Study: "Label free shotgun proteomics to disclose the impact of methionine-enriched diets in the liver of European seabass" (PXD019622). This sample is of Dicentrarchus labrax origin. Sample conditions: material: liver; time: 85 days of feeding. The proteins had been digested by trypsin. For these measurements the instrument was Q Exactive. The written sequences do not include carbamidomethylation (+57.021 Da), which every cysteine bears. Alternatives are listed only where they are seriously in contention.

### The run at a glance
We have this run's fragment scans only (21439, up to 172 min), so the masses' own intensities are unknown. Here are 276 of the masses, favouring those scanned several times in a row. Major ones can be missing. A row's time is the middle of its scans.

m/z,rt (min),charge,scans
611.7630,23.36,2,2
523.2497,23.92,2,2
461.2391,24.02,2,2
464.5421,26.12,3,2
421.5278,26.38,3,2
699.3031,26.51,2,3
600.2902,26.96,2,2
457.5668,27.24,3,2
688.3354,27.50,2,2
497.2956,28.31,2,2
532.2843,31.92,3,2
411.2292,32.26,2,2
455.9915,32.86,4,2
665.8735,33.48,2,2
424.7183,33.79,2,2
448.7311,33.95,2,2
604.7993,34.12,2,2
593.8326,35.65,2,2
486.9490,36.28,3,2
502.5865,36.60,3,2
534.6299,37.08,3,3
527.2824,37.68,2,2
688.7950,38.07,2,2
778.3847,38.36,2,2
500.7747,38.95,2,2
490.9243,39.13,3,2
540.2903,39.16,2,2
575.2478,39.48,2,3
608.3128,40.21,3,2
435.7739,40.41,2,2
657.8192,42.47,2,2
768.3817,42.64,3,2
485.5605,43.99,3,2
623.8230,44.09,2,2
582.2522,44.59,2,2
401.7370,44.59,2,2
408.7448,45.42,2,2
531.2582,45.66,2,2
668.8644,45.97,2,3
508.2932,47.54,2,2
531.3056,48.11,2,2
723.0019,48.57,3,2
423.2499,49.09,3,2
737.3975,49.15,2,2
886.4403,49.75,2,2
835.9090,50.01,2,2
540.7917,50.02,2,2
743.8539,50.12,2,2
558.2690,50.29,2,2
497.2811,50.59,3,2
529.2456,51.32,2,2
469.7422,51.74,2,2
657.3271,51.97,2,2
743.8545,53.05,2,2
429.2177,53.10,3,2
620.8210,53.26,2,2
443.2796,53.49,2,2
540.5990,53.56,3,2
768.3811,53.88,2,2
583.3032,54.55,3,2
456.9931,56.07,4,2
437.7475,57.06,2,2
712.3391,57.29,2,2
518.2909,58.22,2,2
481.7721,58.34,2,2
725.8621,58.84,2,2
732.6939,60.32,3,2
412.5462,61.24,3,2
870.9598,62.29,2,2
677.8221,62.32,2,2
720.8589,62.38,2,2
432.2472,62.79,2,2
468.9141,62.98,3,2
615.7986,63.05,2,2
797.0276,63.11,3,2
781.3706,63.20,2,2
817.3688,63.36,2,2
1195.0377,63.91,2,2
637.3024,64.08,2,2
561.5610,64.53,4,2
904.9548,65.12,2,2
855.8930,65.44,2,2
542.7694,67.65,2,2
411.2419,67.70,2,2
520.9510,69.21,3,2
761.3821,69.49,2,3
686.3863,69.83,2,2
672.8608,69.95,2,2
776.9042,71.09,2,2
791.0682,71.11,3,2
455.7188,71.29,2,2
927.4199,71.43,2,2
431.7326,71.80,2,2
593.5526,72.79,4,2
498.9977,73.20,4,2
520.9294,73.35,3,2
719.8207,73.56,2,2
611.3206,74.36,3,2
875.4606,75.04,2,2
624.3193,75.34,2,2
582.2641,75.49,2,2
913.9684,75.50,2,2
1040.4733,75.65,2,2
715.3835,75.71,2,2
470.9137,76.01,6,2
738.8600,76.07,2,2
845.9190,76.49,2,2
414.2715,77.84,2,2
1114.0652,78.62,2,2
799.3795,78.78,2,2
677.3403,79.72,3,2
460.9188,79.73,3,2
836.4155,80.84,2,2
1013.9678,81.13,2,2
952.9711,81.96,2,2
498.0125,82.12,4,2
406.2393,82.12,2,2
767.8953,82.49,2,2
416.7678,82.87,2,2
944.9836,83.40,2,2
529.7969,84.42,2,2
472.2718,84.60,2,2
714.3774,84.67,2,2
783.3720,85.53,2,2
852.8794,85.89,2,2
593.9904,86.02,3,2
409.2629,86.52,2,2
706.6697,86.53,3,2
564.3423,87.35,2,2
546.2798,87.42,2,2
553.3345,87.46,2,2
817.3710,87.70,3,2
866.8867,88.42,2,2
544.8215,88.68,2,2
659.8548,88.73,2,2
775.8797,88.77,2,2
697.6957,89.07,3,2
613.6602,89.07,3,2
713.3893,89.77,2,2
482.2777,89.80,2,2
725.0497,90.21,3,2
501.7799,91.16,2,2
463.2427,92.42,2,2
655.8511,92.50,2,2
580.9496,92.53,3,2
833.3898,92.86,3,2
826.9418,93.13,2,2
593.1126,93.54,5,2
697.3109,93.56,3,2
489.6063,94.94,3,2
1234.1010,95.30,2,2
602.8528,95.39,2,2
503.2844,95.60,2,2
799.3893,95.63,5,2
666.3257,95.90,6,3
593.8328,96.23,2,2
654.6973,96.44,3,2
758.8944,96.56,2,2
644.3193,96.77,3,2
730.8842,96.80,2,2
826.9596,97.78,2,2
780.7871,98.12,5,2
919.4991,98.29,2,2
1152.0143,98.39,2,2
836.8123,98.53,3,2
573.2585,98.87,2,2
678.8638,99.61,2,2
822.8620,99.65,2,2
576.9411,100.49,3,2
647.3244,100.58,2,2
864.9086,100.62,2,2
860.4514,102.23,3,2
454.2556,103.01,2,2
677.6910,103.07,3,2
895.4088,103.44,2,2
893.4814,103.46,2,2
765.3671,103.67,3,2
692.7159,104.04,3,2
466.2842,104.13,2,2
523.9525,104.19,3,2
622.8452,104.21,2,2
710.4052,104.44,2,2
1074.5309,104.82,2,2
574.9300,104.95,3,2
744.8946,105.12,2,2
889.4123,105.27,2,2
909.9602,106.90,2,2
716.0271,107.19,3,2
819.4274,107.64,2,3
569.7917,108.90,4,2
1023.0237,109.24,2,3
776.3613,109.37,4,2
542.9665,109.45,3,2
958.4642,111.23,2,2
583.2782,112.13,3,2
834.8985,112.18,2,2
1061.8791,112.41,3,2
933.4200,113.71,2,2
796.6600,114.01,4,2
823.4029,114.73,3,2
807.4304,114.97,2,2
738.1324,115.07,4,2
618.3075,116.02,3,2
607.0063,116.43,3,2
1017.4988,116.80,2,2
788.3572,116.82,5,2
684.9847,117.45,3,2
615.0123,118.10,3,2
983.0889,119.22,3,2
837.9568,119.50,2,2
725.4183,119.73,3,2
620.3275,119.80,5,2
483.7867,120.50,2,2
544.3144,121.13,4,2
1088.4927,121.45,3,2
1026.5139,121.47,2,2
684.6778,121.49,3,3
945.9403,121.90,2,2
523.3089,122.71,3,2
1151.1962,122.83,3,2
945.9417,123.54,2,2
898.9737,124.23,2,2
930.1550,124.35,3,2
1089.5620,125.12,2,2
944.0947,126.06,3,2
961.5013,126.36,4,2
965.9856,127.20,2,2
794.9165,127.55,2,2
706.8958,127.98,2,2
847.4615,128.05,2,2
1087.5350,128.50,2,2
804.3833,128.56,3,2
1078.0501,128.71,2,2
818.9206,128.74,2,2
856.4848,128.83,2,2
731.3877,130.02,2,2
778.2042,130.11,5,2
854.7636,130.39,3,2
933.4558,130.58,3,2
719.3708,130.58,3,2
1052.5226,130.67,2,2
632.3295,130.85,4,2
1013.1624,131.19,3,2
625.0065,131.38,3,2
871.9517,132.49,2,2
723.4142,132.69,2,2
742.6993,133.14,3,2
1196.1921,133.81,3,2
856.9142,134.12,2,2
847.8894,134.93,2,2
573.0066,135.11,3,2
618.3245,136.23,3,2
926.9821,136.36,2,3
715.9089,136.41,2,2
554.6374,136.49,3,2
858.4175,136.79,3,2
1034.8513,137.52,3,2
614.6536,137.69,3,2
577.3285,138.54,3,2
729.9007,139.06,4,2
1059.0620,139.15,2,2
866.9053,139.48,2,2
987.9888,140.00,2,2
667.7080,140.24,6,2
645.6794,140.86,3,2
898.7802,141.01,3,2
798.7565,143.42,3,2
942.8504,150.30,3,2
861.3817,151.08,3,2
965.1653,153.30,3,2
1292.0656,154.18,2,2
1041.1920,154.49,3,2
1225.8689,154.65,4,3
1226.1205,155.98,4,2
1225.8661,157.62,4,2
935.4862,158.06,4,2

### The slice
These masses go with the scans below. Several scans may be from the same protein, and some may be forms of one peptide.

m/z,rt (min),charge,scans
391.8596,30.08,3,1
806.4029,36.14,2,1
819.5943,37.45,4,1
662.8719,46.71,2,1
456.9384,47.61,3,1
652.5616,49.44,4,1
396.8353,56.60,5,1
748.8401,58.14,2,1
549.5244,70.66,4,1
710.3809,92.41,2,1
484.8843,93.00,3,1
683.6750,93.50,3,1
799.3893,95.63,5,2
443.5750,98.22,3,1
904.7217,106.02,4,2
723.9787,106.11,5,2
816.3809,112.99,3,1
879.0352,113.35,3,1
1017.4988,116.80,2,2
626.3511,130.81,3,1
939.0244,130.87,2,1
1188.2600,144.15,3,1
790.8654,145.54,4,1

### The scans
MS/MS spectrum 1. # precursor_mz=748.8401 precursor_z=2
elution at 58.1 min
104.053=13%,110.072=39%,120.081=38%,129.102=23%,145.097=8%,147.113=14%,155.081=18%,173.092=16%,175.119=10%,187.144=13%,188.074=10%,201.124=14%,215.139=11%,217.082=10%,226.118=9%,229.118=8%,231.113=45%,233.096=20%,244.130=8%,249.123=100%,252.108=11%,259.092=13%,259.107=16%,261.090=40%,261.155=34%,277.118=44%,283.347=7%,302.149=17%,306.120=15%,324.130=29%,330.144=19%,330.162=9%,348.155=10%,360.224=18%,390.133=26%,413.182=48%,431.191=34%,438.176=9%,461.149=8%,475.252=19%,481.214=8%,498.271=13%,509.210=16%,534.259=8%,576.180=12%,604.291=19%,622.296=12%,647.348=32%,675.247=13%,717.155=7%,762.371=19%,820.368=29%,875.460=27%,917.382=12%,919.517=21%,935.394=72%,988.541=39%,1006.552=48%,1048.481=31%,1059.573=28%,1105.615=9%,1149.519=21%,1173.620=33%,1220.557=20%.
Interpreted peaks: a2 (249.123), y8 (935.394), b2 (277.118), imm. F (120.081), b4-H2O (431.191), y2 (261.155), y9 (1048.481), y7 (820.368), y1-H2O (129.102), y10 (1149.519), y11 (1220.557), b3-H2O (330.144), y4 (475.252), y5 (604.291), y3 (360.224), b2-H2O (259.107), y1 (147.113), y8-H2O (917.382), b3 (348.155), internal DSEE (461.149), y2-NH3 (244.130)
First choice: EFATLDSEEDVNK, probability 99%
Protein: Malonyl-CoA decarboxylase, mitochondrial (mlycd, A0A8P4G8T6)

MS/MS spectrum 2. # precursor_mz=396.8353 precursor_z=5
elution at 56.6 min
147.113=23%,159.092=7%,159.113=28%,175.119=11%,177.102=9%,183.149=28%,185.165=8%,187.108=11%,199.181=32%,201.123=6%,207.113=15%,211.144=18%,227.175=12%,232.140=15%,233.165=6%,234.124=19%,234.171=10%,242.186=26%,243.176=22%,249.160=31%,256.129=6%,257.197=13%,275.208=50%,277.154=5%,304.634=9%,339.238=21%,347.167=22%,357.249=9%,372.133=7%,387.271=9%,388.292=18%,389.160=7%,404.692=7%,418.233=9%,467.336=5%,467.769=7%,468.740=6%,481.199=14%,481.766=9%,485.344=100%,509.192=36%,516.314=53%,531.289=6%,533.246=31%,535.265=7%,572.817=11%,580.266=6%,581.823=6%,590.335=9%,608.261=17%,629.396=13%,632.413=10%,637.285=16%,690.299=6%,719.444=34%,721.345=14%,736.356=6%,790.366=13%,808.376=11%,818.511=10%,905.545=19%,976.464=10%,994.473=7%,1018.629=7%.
Interpreted peaks: y4 (485.344), y2 (275.208), internal PCNH (509.192), y6 (719.444), a2 (199.181), y1 (147.113), y4++ (243.176), internal IKP (339.238), y8 (905.545), y3 (388.292), internal PCNHV (608.261), internal PCNHVL (721.345), y2-H2O (257.197), b2 (227.175), b10-H2O++ (572.817), y7 (818.511), y5 (632.413), b8++ (481.766), internal PCN (372.133), y9 (1018.629), b10++ (581.823), y4-H2O (467.336)
First choice: IIKPCNHVLSVSFPIKK, probability 99%
Protein: a variant or close relative of glutamate dehydrogenase [NAD(P)(+)] (glud1b, A0A8C4IDJ8)

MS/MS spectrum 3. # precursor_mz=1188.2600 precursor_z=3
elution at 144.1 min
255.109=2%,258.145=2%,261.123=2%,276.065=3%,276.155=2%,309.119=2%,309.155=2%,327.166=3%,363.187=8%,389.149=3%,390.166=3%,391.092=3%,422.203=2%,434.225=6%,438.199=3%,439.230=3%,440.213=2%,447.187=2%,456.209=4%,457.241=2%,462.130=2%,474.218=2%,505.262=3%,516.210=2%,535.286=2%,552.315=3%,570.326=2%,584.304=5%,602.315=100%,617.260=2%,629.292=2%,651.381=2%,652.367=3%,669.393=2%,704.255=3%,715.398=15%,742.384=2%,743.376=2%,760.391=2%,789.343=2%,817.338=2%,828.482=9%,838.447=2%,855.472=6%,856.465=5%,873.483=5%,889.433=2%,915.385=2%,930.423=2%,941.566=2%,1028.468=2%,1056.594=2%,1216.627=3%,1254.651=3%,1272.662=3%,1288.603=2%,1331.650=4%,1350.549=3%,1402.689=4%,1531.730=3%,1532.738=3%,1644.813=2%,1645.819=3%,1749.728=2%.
Interpreted peaks: y6 (602.315), y7 (715.398), y8 (828.482), y3 (363.187), y4 (434.225), b9-H2O (855.472), b9-NH3 (856.465), y6-H2O (584.304), b9 (873.483), y12 (1331.650), internal PAASE (456.209), y13 (1402.689), b6-H2O (552.315), b13 (1272.662), internal CDI (389.149), b5-H2O (439.230), internal DC (276.065), y15 iso1 (1645.819), internal PAAS (327.166), internal PYE (390.166), y14 iso1 (1532.738), y11 (1216.627), b13-H2O (1254.651), y5 (505.262), internal DCD (391.092), b7-NH3 (652.367), y14 (1531.730), internal ADCD (462.130), y15 (1644.813), y10 (1056.594), b7-H2O (651.381), y9 (941.566), internal PYEG (447.187), b7 (669.393), b5-NH3 (440.213), y2-H2O (258.145), b6 (570.326), internal PY (261.123), y2 (276.155), b5 (457.241), y24-NH3++ (1288.603)
First choice: LANGTIVGFPNSTPYEGSILEADCDILIPAASEK, probability 99%
Protein: a variant or close relative of glutamate dehydrogenase [NAD(P)(+)] (glud1b, A0A8C4IDJ8)

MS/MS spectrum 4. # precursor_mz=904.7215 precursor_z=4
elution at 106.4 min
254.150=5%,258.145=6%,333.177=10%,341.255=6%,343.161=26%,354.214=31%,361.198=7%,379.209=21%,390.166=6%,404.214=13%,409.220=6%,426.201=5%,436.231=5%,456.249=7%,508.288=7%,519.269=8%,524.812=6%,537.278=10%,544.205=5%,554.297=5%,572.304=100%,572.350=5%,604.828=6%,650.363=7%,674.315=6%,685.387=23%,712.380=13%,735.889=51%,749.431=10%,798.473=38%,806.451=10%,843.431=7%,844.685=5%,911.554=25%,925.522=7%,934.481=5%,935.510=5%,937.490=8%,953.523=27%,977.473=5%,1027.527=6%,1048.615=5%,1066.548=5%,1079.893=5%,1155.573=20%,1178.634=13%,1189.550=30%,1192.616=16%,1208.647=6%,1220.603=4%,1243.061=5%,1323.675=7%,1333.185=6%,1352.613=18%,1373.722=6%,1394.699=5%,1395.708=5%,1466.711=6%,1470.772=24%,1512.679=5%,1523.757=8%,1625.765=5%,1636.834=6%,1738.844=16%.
Interpreted peaks: y6 (572.304), y8 (798.473), internal PGAK (354.214), b9 (953.523), y9 (911.554), y7 (685.387), b3 (379.209), y21++ (1155.573), y4 (404.214), b12 (1178.634), b8 (806.451), y3 (333.177), b5 (537.278), b7 (749.431), y14 (1523.757), b5-H2O (519.269), b3-H2O (361.198), a9 (925.522), b6 (650.363), y12 (1323.675), y15 (1636.834), y11 (1208.647), y11++ (604.828), y10++ (524.812), y2-H2O (258.145), internal PYE (390.166), internal PYEGNI (674.315), internal HGTI (409.220), y13 iso1 (1395.708), b11++ (554.297), y31+++ (1079.893), b4 (436.231), y13 (1394.699), y10 (1048.615), internal PAAGE (426.201), b9-H2O (935.510)
First choice: LQHGTIVGFPGAKPYEGNILEADCHILIPAAGEK, probability 99%
Protein: glutamate dehydrogenase [NAD(P)(+)] (glud1b, A0A8C4IDJ8)

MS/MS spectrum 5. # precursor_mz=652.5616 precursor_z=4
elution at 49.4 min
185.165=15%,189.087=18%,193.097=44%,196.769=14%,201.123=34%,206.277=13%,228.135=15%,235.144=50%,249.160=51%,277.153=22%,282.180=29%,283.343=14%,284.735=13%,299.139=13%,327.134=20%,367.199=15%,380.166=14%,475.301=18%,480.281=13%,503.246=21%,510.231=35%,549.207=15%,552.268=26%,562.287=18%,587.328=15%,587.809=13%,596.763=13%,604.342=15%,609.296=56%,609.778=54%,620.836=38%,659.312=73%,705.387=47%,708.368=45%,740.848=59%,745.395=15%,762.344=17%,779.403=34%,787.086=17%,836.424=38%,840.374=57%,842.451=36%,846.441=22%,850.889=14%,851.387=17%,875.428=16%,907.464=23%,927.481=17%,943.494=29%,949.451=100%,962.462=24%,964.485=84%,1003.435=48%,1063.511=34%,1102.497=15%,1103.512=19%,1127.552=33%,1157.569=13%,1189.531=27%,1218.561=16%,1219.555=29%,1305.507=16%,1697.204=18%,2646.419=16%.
Interpreted peaks: b11 (964.485), y11++ (659.312), y12++ (740.848), b6 (609.296), y10++ (609.778), y6 (705.387), b7 (708.368), b9 (836.424), y7 (842.451), b5 (510.231), b8 (779.403), b12 (1127.552), y8 (943.494), y9++ (552.268), b10 (907.464), internal YY (327.134), y9 (1103.512), y4 (475.301), a2 (189.087), y14++ iso1 (851.387), y10 (1218.561), y5 (604.342), internal VAG (228.135), b21++ (1102.497), y14++ (850.889), internal YY-CO (299.139)
First choice: DTGVHVVAGAGYYVDCTHTEATKR, probability 99%
Protein: N-acetyltaurine hydrolase (A0A8C4HB12)

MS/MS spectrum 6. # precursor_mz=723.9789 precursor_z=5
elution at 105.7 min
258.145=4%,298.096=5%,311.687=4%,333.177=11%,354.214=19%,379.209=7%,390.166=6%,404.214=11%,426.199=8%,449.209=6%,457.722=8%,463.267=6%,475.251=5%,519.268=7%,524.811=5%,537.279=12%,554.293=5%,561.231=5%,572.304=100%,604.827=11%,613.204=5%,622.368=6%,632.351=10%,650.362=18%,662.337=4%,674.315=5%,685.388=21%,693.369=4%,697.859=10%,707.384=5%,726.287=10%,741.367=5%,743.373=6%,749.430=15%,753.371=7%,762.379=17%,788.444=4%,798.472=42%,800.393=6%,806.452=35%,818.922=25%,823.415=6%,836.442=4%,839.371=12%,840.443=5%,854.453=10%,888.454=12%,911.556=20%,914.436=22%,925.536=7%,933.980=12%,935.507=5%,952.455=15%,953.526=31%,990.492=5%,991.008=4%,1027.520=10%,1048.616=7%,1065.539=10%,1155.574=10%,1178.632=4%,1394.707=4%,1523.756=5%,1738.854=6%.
The same neutral mass as scan 4, at another charge. The peaks in common include scan 4's y8, y9, y10, y10++, y11++, y13, y14 and y21++.
Interpreted peaks: y6 (572.304), y8 (798.472), b8 (806.452), b9 (953.526), y15++ (818.922), y7 (685.388), y9 (911.556), internal PGAK (354.214), b6 (650.362), y14++ (762.379), b7 (749.430), y25+++ (888.454), b18++ (933.980), b5 (537.279), y3 (333.177), y4 (404.214), y11++ (604.827), y13++ (697.859), y21++ (1155.574), b6-H2O (632.351), internal PAAGE (426.199), y10 (1048.616), b3 (379.209), y14-H2O++ (753.371), b5-H2O (519.268), a6 (622.368), internal PYE (390.166), b9-H2O (935.507), internal PYEGN (561.231), internal PYEGNI (674.315), y10++ (524.811), internal CH (298.096), y5 (475.251), y14 (1523.756), y12++ (662.337), b8-H2O (788.444), b12 (1178.632), y2-H2O (258.145), y13 (1394.707)
First choice: LQHGTIVGFPGAKPYEGNILEADCHILIPAAGEK, probability 99%
Protein: glutamate dehydrogenase [NAD(P)(+)] (glud1b, A0A8C4IDJ8)

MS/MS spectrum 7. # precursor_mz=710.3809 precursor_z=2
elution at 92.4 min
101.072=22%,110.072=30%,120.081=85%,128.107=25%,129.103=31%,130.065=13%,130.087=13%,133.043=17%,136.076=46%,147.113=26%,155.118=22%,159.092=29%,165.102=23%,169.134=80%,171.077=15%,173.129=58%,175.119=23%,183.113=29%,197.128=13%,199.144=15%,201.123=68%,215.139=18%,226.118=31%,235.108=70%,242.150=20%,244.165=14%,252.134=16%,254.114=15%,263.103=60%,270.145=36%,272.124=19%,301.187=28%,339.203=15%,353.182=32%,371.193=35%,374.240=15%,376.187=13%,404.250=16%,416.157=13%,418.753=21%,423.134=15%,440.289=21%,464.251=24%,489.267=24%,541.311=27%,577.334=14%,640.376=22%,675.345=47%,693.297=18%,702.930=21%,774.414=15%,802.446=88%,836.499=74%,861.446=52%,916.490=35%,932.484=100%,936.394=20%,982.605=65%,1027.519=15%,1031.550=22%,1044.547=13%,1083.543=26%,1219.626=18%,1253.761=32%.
Interpreted peaks: y8 (932.484), b2 (201.123), a2 (173.129), y7 (861.446), y5 (675.345), b3-H2O (270.145), b4-H2O (371.193), y1-H2O (129.103), imm. W (159.092), b2-H2O (183.113), y1 (147.113), y4 (489.267), y9 (1031.550), y11 (1219.626), y3 (374.240), y6 (774.414), y1-NH3 (130.087), internal WDN (416.157)
First choice: VTSTVASVWDNIK, probability 99%
Protein: Neutral alpha-glucosidase AB (ganabb, A0A8P4GE01)

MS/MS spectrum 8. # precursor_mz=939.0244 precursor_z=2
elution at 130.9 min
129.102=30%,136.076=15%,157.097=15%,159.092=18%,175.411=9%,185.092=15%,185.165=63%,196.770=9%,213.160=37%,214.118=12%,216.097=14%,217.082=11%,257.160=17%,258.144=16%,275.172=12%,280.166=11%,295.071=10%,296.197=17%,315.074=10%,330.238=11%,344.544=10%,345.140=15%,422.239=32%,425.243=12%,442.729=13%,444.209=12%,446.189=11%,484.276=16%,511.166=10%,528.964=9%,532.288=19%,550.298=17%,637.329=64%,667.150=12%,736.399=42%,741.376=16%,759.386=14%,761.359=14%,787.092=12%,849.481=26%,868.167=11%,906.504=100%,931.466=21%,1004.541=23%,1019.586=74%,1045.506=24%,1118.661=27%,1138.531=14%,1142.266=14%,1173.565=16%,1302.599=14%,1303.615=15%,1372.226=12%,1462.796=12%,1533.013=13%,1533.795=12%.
Interpreted peaks: y8 (906.504), y9 (1019.586), y5 (637.329), a2 (185.165), y6 (736.399), b2 (213.160), y3 (422.239), y1-H2O (129.102), y10 (1118.661), y7 (849.481), y4-H2O (532.288), y4 (550.298), b3-H2O (296.197), y2-H2O (257.160), y2-NH3 (258.144), b7-H2O (741.376), b5-H2O (484.276), internal SEQ (345.140), b7 (759.386), internal SQ (216.097), y13 (1462.796), y2 (275.172), internal SEQV (444.209), internal TSEQ (446.189), internal SE (217.082)
First choice: VITTSEQVLGLVSQFQK, probability 99%
Protein: Malonyl-CoA decarboxylase, mitochondrial (mlycd, A0A8P4G8T6)

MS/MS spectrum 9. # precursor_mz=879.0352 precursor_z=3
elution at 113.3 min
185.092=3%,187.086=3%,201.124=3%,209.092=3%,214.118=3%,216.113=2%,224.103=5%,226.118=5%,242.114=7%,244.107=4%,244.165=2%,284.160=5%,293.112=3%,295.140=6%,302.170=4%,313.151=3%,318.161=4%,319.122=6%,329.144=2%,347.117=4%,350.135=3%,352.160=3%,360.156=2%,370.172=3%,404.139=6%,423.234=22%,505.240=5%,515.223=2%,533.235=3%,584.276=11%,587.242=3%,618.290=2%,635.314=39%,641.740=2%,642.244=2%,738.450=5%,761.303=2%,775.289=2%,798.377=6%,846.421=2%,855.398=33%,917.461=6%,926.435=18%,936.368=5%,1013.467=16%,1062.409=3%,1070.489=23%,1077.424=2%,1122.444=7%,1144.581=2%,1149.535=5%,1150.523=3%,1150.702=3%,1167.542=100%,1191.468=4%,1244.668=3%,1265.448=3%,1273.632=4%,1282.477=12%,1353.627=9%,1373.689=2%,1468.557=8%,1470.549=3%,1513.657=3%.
Interpreted peaks: y11 (1167.542), y5 (635.314), y7 (855.398), y10 (1070.489), y3 (423.234), y8 (926.435), y9 (1013.467), b11 (1282.477), y11++ (584.276), y12 (1353.627), b12 (1468.557), internal PGS (242.114), b10 (1122.444), y6 (798.377), internal WC-CO (319.122), internal GWC (404.139), b9 (936.368), y11-H2O (1149.535), b2-NH3 (226.118), internal PGS-H2O (224.103), internal WC (347.117), internal GW (244.107), y5++ (318.161), internal PGSAG (370.172), y11-NH3 (1150.523), b6 (587.242), internal PGSAGY (533.235), internal PGSA (313.151), b11-NH3 (1265.448), internal YEG (350.135), internal YE (293.112), y13 (1513.657), y5-NH3 (618.290), b11++ iso1 (642.244), internal PDF (360.156), internal GW-CO (216.113), b11++ (641.740)
First choice: NKDGGDYEGWCWPGSAGYPDFTR, probability 99%
Protein: Neutral alpha-glucosidase AB (ganabb, A0A8P4GE01)

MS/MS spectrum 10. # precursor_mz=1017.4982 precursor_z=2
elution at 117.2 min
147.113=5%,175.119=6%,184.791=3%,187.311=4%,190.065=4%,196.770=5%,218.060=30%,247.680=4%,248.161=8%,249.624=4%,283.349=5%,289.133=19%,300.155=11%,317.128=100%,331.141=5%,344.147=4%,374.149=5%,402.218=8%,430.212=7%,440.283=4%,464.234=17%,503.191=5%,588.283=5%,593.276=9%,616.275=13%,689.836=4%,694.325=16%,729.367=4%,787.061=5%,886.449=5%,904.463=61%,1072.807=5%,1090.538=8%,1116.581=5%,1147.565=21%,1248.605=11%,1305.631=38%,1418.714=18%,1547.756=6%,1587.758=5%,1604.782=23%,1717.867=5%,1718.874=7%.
Interpreted peaks: b3 (317.128), y8 (904.463), y12 (1305.631), b2 (218.060), y15 (1604.782), y10 (1147.565), a3 (289.133), y13 (1418.714), y4 (464.234), y6 (694.325), b6 (616.275), y11 (1248.605), internal IGE (300.155), y5 (593.276), a4 (402.218), y2 (248.161), y9 (1090.538), y16 iso1 (1718.874), b4 (430.212), y14 (1547.756), y8-H2O (886.449), y16 (1717.867), y15-NH3 (1587.758), a6 (588.283), y1 (147.113), a2 (190.065), b7 (729.367)
First choice: CGVIGEIGTGWPITESETK, probability 99%
Protein: N-acetyltaurine hydrolase (A0A8C4HB12)

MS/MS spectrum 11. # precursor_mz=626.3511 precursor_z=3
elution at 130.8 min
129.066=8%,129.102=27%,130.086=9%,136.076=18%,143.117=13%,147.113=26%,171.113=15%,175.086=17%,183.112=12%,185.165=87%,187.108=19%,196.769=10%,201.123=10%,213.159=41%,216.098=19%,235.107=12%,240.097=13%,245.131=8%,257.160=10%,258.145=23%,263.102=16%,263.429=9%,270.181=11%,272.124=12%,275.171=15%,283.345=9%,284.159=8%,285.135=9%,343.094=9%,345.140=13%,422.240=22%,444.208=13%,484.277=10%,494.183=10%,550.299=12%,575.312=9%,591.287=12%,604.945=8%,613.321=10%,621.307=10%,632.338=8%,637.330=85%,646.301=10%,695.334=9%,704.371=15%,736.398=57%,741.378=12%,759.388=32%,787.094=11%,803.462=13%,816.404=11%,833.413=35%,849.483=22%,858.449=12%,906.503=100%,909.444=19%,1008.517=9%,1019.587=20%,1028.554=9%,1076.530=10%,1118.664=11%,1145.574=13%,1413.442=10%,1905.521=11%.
Same neutral mass as scan 8, at another charge and at about the same time. Shared peaks include scan 8's y3, y4, y5, y6, y7, y8, y9 and y10.
Interpreted peaks: y8 (906.503), a2 (185.165), y5 (637.330), y6 (736.398), b2 (213.159), b7 (759.388), y1-H2O (129.102), y1 (147.113), y2-NH3 (258.145), y7 (849.483), y3 (422.240), y9 (1019.587), internal SQ (216.098), internal VS (187.108), internal LG (171.113), y2 (275.171), internal SEQ (345.140), internal LG-CO (143.117), internal SEQV (444.208), b7-H2O (741.378), b8 (858.449), y4 (550.299), y10 (1118.664), internal VLG (270.181), b6-H2O (613.321), b5-H2O (484.277), y2-H2O (257.160), b10 (1028.554), y1-NH3 (130.086)
First choice: VITTSEQVLGLVSQFQK, probability 99%
Protein: Malonyl-CoA decarboxylase, mitochondrial (mlycd, A0A8P4G8T6)

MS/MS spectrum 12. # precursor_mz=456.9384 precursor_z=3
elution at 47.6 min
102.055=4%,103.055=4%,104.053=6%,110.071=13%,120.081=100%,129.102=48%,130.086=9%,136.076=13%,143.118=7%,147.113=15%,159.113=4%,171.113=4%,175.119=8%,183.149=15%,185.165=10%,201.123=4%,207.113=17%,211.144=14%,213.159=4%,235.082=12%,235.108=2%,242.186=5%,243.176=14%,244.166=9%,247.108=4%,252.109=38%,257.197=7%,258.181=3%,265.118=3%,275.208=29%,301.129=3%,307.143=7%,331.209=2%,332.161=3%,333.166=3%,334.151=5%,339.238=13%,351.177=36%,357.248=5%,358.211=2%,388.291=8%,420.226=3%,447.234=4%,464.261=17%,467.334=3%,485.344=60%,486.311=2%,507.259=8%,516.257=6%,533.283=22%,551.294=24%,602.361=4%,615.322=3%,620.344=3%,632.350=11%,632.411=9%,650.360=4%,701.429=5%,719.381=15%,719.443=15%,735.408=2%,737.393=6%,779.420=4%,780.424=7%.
Relative to scan 2, the neutral mass is about 611.35 Da lighter. Shared peaks include scan 2's y1, y2, y3, y4, y4++, y5 and y6.
Interpreted peaks: imm. F (120.081), y4 (485.344), y1-H2O (129.102), b2 (252.109), b3 (351.177), y2 (275.208), b5 (551.294), b5-H2O (533.283), internal SF-CO (207.113), b4 (464.261), internal PI-CO (183.149), y6 (719.443), y1 (147.113), b7-H2O (719.381), internal PI (211.144), y4++ (243.176), imm. H (110.071), internal PIK (339.238), b2-NH3 (235.082), b6-H2O (632.350), internal VL-CO (185.165), y5 (632.411), y1-NH3 (130.086), y3 (388.291), y2-H2O (257.197), b7 (737.393), internal IK (242.186), b3-NH3 (334.151), y6-H2O (701.429), internal VL (213.159), b6 (650.360), b4-NH3 (447.234), internal LS (201.123), y2-NH3 (258.181), b3-H2O (333.166), internal SFP (332.161), y4-H2O (467.334), internal SF (235.108), internal FPI (358.211), internal FPIK (486.311)
First choice: NHVLSVSFPIKK, probability 99%
Protein: a variant or close relative of glutamate dehydrogenase [NAD(P)(+)] (glud1b, A0A8C4IDJ8)

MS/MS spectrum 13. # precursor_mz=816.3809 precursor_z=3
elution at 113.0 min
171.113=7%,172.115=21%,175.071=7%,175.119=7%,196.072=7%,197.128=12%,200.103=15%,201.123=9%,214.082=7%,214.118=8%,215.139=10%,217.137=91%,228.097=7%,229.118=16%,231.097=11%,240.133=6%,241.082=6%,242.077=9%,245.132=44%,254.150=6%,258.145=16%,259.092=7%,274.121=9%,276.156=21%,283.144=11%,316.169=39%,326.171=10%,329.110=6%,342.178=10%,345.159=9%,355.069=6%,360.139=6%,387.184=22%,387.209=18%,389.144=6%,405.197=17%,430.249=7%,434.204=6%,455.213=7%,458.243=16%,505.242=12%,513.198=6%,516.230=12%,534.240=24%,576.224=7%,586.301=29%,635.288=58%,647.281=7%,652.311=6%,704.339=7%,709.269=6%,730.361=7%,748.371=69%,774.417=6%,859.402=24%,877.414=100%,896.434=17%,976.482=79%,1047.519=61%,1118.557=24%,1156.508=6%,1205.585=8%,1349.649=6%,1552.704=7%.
Interpreted peaks: no assignments
First choice: none found

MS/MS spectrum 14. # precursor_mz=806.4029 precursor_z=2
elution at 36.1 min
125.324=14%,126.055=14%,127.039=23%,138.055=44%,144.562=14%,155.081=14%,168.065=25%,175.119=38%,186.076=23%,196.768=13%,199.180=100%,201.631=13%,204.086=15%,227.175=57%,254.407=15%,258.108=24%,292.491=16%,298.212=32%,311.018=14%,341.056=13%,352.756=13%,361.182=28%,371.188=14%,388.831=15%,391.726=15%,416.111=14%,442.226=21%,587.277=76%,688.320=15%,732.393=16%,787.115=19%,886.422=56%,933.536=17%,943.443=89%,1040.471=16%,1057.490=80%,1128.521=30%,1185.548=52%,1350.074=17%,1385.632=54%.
Interpreted peaks: a2 (199.180), y9 (943.443), y10 (1057.490), y5 (587.277), b2 (227.175), y8 (886.422), y14 (1385.632), y12 (1185.548), y1 (175.119), b3 (298.212), y11 (1128.521), y3 (361.182), internal AEG (258.108), y10-NH3 (1040.471), y6 (688.320), internal GP (155.081)
First choice: IIAEGANGPTTPEADR, probability 99%
Protein: a variant or close relative of glutamate dehydrogenase [NAD(P)(+)] (glud1b, A0A8C4IDJ8)

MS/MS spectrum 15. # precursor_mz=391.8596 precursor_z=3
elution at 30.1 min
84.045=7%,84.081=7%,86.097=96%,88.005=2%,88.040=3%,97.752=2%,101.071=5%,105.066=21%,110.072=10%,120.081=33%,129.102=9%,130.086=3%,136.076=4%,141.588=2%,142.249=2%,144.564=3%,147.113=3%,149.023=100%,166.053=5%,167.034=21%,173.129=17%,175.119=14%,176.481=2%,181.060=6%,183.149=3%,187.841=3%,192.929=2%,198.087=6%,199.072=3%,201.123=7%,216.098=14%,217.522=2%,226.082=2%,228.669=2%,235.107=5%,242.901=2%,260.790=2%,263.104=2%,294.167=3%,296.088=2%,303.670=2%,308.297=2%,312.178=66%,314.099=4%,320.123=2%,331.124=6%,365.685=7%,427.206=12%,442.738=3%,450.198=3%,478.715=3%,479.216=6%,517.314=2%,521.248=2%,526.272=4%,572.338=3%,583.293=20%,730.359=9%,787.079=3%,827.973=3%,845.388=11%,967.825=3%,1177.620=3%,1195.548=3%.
Interpreted peaks: imm. L/I (86.097), y2 (312.178), imm. F (120.081), y5 (583.293), a2 (173.129), y1 (175.119), internal SQ (216.098), y3 (427.206), y7 (845.388), imm. H (110.072), y6 (730.359), imm. Q-NH3 (84.045), y6++ (365.685), b2 (201.123), internal SQD (331.124), internal SQ-H2O (198.087), imm. Q (101.071), internal DF-CO (235.107), y4 (526.272), y8-NH3++ (478.715), imm. D (88.040), y2-H2O (294.167), internal DFG (320.123), internal DF (263.104)
First choice: LSQDFGVDHR, probability 99%
Protein: Malonyl-CoA decarboxylase, mitochondrial (mlycd, A0A8P4G8T6)

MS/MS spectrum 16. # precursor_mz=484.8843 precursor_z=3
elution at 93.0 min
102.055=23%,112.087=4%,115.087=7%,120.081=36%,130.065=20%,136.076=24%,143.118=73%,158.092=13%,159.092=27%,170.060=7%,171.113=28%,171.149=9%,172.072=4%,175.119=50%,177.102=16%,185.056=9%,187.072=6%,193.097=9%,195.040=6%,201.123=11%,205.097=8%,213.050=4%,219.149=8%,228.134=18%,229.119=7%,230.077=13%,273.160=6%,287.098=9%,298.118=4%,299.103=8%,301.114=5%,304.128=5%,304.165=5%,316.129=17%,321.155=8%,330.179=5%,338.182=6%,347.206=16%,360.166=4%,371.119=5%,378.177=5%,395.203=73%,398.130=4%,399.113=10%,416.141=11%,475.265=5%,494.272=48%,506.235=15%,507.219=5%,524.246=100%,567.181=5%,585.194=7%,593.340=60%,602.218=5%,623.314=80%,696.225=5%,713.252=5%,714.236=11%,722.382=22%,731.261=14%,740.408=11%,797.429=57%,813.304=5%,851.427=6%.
Interpreted peaks: y4 (524.246), y5 (623.314), y3 (395.203), y1 (175.119), imm. W (159.092), imm. Y (136.076), imm. E (102.055), y6 (722.382), internal EW (316.129), y4-H2O (506.235), b6 (731.261), y1-NH3 (158.092), b2 (230.077), b4 (416.141), internal EV-CO (201.123), b6-NH3 (714.236), b4-NH3 (399.113), b3 (287.098), y2-NH3 (321.155), internal EV (229.119), b5-NH3 (585.194), y2 (338.182), internal GE (187.072), y7 (851.427), y4-NH3 (507.219), y3-NH3 (378.177), b6-H2O (713.252), b7-NH3 (813.304), b5 (602.218), internal NGE (301.114), b2-NH3 (213.050), internal NG (172.072), imm. R-NH3 (112.087), internal EW-H2O (298.118), b4-H2O (398.130)
First choice: DNGEWEVVEGYR, probability 99%
Protein: glutamate dehydrogenase [NAD(P)(+)] (glud1b, A0A8C4IDJ8)

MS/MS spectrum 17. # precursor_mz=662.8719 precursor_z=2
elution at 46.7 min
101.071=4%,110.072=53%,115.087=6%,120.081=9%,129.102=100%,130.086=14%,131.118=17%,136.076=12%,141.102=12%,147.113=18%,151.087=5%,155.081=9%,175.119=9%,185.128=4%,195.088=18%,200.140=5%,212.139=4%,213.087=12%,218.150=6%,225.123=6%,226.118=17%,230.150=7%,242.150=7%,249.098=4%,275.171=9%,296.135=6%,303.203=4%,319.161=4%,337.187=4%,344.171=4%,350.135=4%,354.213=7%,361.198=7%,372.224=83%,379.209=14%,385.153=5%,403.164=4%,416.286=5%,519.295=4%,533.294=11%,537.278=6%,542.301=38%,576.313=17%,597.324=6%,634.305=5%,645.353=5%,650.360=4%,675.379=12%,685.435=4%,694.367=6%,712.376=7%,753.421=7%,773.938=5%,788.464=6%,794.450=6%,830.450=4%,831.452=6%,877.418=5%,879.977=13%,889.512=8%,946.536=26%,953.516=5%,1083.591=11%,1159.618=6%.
Compared with scan 4, the neutral mass is about 2291.13 Da lighter. The peaks in common include that scan's b3, b5, b6 and b9.
Interpreted peaks: y1-H2O (129.102), y4 (372.224), imm. H (110.072), y11++ (542.301), y10 (946.536), internal HG (195.088), y1 (147.113), internal PGA (226.118), y6 (576.313), y1-NH3 (130.086), b3 (379.209), y7 (675.379), y11-H2O++ (533.294), y11 (1083.591), imm. F (120.081), internal PG (155.081), y3 (275.171), y9 (889.512), b2 (242.150), b3-H2O (361.198), y4-H2O (354.213), b5 (537.278), y2 (218.150), b2-NH3 (225.123), internal HGT (296.135), y12-H2O++ (597.324), y8 (788.464), b9 (953.516), y2-H2O (200.140), b6 (650.360), imm. Q (101.071), y5 (519.295)
First choice: LQHGTIVGFPGAK, probability 99%
Protein: glutamate dehydrogenase [NAD(P)(+)] (glud1b, A0A8C4IDJ8)

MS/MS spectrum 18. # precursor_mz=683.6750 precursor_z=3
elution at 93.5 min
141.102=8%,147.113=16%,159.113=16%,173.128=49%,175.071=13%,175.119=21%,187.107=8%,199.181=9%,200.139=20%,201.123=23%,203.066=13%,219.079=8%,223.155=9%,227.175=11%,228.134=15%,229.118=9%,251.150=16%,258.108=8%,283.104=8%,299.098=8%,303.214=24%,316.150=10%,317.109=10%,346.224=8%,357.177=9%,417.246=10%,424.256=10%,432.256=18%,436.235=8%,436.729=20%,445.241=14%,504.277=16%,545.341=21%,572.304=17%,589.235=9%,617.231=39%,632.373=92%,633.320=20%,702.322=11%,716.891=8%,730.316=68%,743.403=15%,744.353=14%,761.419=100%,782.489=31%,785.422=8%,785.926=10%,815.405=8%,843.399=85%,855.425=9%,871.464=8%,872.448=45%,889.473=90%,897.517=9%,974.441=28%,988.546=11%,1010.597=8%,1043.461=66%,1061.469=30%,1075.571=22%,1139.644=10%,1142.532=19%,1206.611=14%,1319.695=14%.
Interpreted peaks: y6 (761.419), y5 (632.373), y7 (889.473), b7 (843.399), b6 (730.316), b9-H2O (1043.461), internal SL-CO (173.128), y7-NH3 (872.448), b5 (617.231), b9 (1061.469), b8 (974.441), y2 (303.214), internal SL (201.123), y9 (1075.571), y4 (545.341), internal VQ-CO (200.139), y7-NH3++ (436.729), b10-H2O (1142.532), y3 (432.256), y1 (147.113), internal SV-CO (159.113), internal HL (251.150), internal VQ (228.134), y6-H2O (743.403), y10 (1206.611), y11 (1319.695), y7++ (445.241), b2 (203.066), a2 (175.071), y8 (988.546), internal LL (227.175), a6 (702.322), y13++ iso1 (785.926), b3 (317.109), internal HL-CO (223.155), internal VQE (357.177), a5 (589.235), internal LL-CO (199.181), y7-H2O++ (436.235), y12++ (716.891), internal SV (187.107), internal MS (219.079), internal QE (258.108), y13++ (785.422), b3-H2O (299.098), y7-H2O (871.464), a7 (815.405)
First choice: DSNYHLLMSVQESLERK, probability 99%
Protein: glutamate dehydrogenase [NAD(P)(+)] (glud1b, A0A8C4IDJ8)

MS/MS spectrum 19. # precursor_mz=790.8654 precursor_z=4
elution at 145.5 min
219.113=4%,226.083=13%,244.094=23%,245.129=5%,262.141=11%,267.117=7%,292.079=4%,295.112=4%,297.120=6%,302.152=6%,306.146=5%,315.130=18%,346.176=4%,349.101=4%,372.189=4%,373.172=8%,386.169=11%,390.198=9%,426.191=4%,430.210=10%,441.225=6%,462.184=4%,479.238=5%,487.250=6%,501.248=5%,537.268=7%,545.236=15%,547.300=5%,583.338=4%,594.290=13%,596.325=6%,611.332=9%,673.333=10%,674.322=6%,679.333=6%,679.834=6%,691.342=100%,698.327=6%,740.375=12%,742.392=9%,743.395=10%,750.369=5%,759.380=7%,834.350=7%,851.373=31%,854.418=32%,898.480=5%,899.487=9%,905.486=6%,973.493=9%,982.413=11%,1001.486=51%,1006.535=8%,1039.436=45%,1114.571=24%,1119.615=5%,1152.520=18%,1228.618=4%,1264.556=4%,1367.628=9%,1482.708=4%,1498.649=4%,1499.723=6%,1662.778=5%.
Interpreted peaks: y6 (691.342), b9 (1001.486), y9 (1039.436), b8 (854.418), y7 (851.373), b10 (1114.571), internal EN (244.094), internal NEA (315.130), y10 (1152.520), internal PGFQD (545.236), internal EN-H2O (226.083), y5 (594.290), b7 (740.375), y8 (982.413), internal NEAA (386.169), y2 (262.141), y6-H2O (673.333), internal QLGM (430.210), a9 (973.493), b6 (611.332), y3 (390.198), y3-NH3 (373.172), y4 (537.268), internal YM-CO (267.117), y7-NH3 (834.350), b12++ iso1 (679.834), b4 (441.225), b14 (1499.723), b12++ (679.333), internal LGM (302.152), y6-NH3 (674.322), internal NEA-H2O (297.120), b9++ (501.248), internal AAY (306.146), b14++ (750.369), internal MC (292.079), y3-H2O (372.189), internal LGMC (462.184), y13 (1498.649), b11 (1228.618), internal YM (295.112), y7++ (426.191), y6++ (346.176), internal GMC (349.101), a6 (583.338), b14-NH3 (1482.708)
First choice: GVFHGIENFINEAAYMSQLGMCPGFQDK, probability 99%
Protein: a variant or close relative of glutamate dehydrogenase [NAD(P)(+)] (glud1b, A0A8C4IDJ8)

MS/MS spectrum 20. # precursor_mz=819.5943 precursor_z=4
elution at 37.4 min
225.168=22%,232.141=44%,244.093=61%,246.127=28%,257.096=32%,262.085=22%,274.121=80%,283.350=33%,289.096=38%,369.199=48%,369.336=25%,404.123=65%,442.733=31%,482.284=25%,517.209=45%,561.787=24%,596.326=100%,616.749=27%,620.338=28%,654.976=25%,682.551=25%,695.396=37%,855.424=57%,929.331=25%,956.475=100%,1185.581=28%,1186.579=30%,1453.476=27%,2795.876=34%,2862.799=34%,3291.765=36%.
Interpreted peaks: y8 (956.475), y5 (596.326), b2 (274.121), internal CQD (404.123), internal QD (244.093), y7 (855.424), y3 (369.199), b4 (517.209), y2 (232.141), internal CQ (289.096), y6 (695.396), y10 iso1 (1186.579), y10 (1185.581), a2 (246.127), y4 (482.284), internal CT (262.085)
First choice: LCQDINECETGEHQCTDTQTCVNIHGR, probability 90%
Protein: EGF containing fibulin extracellular matrix protein 2a (efemp2a, A0A8C4HQY5)

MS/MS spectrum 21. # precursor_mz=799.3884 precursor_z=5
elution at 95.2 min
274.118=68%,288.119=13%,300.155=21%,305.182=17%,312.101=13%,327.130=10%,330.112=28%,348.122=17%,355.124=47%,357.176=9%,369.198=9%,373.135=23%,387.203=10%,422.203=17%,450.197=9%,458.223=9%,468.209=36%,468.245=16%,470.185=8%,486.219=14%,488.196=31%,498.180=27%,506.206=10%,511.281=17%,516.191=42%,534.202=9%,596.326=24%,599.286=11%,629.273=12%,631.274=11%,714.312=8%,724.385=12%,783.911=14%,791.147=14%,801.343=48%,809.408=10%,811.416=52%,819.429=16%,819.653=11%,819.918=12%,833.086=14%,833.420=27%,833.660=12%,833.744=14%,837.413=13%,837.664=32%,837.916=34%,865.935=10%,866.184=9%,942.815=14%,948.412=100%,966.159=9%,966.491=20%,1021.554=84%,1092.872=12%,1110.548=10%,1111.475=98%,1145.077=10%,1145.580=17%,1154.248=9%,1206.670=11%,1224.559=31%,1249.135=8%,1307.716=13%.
Interpreted peaks: y10 (1021.554), y8 (811.416), b4-H2O (516.191), b3-H2O (330.112), y24+++ iso1 (833.420), y6 (596.326), internal IAD (300.155), y28+++ iso1 (966.491), y22++ iso1 (1145.580), b3 (348.122), y10++ (511.281), y16++ (819.429), y15++ (783.911), y24+++ (833.086), internal ADT (288.119), y13 (1307.716), b5-H2O (629.273), y7 (724.385), y12 (1206.670), internal SWI (387.203), a4 (506.206), y23+++ (809.408), y22++ (1145.077), y3 (369.198), y28+++ (966.159), internal TYAN (450.197), b4 (534.202), y24++ (1249.135)
First choice: EMSWIADTYANTIAHTDINAHACVTGKPISQGGIHGR, probability 90%
Protein: glutamate dehydrogenase [NAD(P)(+)] (glud1b, A0A8C4IDJ8)

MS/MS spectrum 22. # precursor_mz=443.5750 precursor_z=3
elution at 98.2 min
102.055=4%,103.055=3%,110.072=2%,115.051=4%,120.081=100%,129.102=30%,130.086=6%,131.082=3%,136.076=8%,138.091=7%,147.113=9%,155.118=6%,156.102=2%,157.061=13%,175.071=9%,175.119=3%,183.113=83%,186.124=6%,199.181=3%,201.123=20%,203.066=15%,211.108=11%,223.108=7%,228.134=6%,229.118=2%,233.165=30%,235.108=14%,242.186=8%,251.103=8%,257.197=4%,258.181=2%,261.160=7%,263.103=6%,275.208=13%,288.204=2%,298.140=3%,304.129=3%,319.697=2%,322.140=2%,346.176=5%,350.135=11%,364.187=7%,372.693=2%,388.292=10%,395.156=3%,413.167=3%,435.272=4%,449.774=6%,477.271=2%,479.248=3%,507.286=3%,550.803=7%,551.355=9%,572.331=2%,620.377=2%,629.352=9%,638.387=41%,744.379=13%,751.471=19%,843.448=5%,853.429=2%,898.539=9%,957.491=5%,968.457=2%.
Interpreted peaks: no assignments
First choice: no reliable match

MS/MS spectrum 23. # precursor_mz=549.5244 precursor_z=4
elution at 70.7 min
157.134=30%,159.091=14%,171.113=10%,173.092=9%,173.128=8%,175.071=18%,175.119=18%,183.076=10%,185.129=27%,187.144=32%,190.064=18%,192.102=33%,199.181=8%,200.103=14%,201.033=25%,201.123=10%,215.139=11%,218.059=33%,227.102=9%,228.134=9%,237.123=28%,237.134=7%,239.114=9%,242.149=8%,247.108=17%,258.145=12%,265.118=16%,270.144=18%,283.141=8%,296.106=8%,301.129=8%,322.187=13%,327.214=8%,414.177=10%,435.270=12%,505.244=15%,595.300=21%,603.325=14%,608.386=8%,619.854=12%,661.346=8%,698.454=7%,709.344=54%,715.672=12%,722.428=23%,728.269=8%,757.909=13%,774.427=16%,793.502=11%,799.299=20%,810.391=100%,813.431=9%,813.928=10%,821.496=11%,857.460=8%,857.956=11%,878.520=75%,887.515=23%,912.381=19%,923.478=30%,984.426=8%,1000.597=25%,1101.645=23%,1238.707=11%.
Interpreted peaks: b2 (218.059), y8 (1000.597), y7 (887.515), y9 (1101.645), a2 (190.064), y6 (774.427), y4 (505.244), y12++ (757.909), y10++ (619.854), y14++ iso1 (857.956), y10 (1238.707), y13-NH3++ iso1 (813.928), y13-NH3++ (813.431), y14++ (857.460), y5 (661.346)
First choice: GCYTAQFEHTILLRPTCK, probability 99%
Protein: Methionine aminopeptidase 2 (METAP2, A0A8C4IL19)

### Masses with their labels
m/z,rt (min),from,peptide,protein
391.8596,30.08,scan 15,LSQDFGVDHR,mlycd
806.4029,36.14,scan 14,IIAEGANGPTTPEADR,a variant or close relative of glud1b
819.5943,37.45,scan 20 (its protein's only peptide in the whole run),LCQDINECETGEHQCTDTQTCVNIHGR,efemp2a (rests on one peptide)
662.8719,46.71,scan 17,LQHGTIVGFPGAK,glud1b
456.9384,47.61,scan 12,NHVLSVSFPIKK,a variant or close relative of glud1b
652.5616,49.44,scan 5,DTGVHVVAGAGYYVDCTHTEATKR,N-acetyltaurine hydrolase (A0A8C4HB12)
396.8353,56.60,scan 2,IIKPCNHVLSVSFPIKK,a variant or close relative of glud1b
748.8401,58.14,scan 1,EFATLDSEEDVNK,mlycd
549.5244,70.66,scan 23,GCYTAQFEHTILLRPTCK,METAP2
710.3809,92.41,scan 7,VTSTVASVWDNIK,ganabb
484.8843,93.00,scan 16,DNGEWEVVEGYR,glud1b
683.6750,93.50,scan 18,DSNYHLLMSVQESLERK,glud1b
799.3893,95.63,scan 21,EMSWIADTYANTIAHTDINAHACVTGKPISQGGIHGR,glud1b
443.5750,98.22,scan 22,unassigned,-
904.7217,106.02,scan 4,LQHGTIVGFPGAKPYEGNILEADCHILIPAAGEK,glud1b
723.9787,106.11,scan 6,LQHGTIVGFPGAKPYEGNILEADCHILIPAAGEK,glud1b
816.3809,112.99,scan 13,unassigned,-
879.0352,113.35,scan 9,NKDGGDYEGWCWPGSAGYPDFTR,ganabb
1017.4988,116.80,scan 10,CGVIGEIGTGWPITESETK,N-acetyltaurine hydrolase (A0A8C4HB12)
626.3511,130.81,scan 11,VITTSEQVLGLVSQFQK,mlycd
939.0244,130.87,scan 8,VITTSEQVLGLVSQFQK,mlycd
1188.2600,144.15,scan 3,LANGTIVGFPNSTPYEGSILEADCDILIPAASEK,a variant or close relative of glud1b
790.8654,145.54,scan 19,GVFHGIENFINEAAYMSQLGMCPGFQDK,a variant or close relative of glud1b

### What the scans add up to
- Scans 1, 8, 11 and 15: 3 peptides of Malonyl-CoA decarboxylase, mitochondrial (mlycd, A0A8P4G8T6). These scans cover residues 99-108, 277-289 and 484-500 of its 504 residues.
- Scans 2, 3, 4, 6, 12, 14, 16, 17, 18, 19 and 21: 10 peptides of glutamate dehydrogenase [NAD(P)(+)] (glud1b, A0A8C4IDJ8) or of its close relatives.
- Scans 5 and 10: 2 peptides of N-acetyltaurine hydrolase (A0A8C4HB12). These scans cover residues 116-139 and 164-182 of its 317 residues.
- Scans 7 and 9: 2 peptides of Neutral alpha-glucosidase AB (ganabb, A0A8P4GE01). These scans cover residues 191-203 and 507-529 of its 957 residues.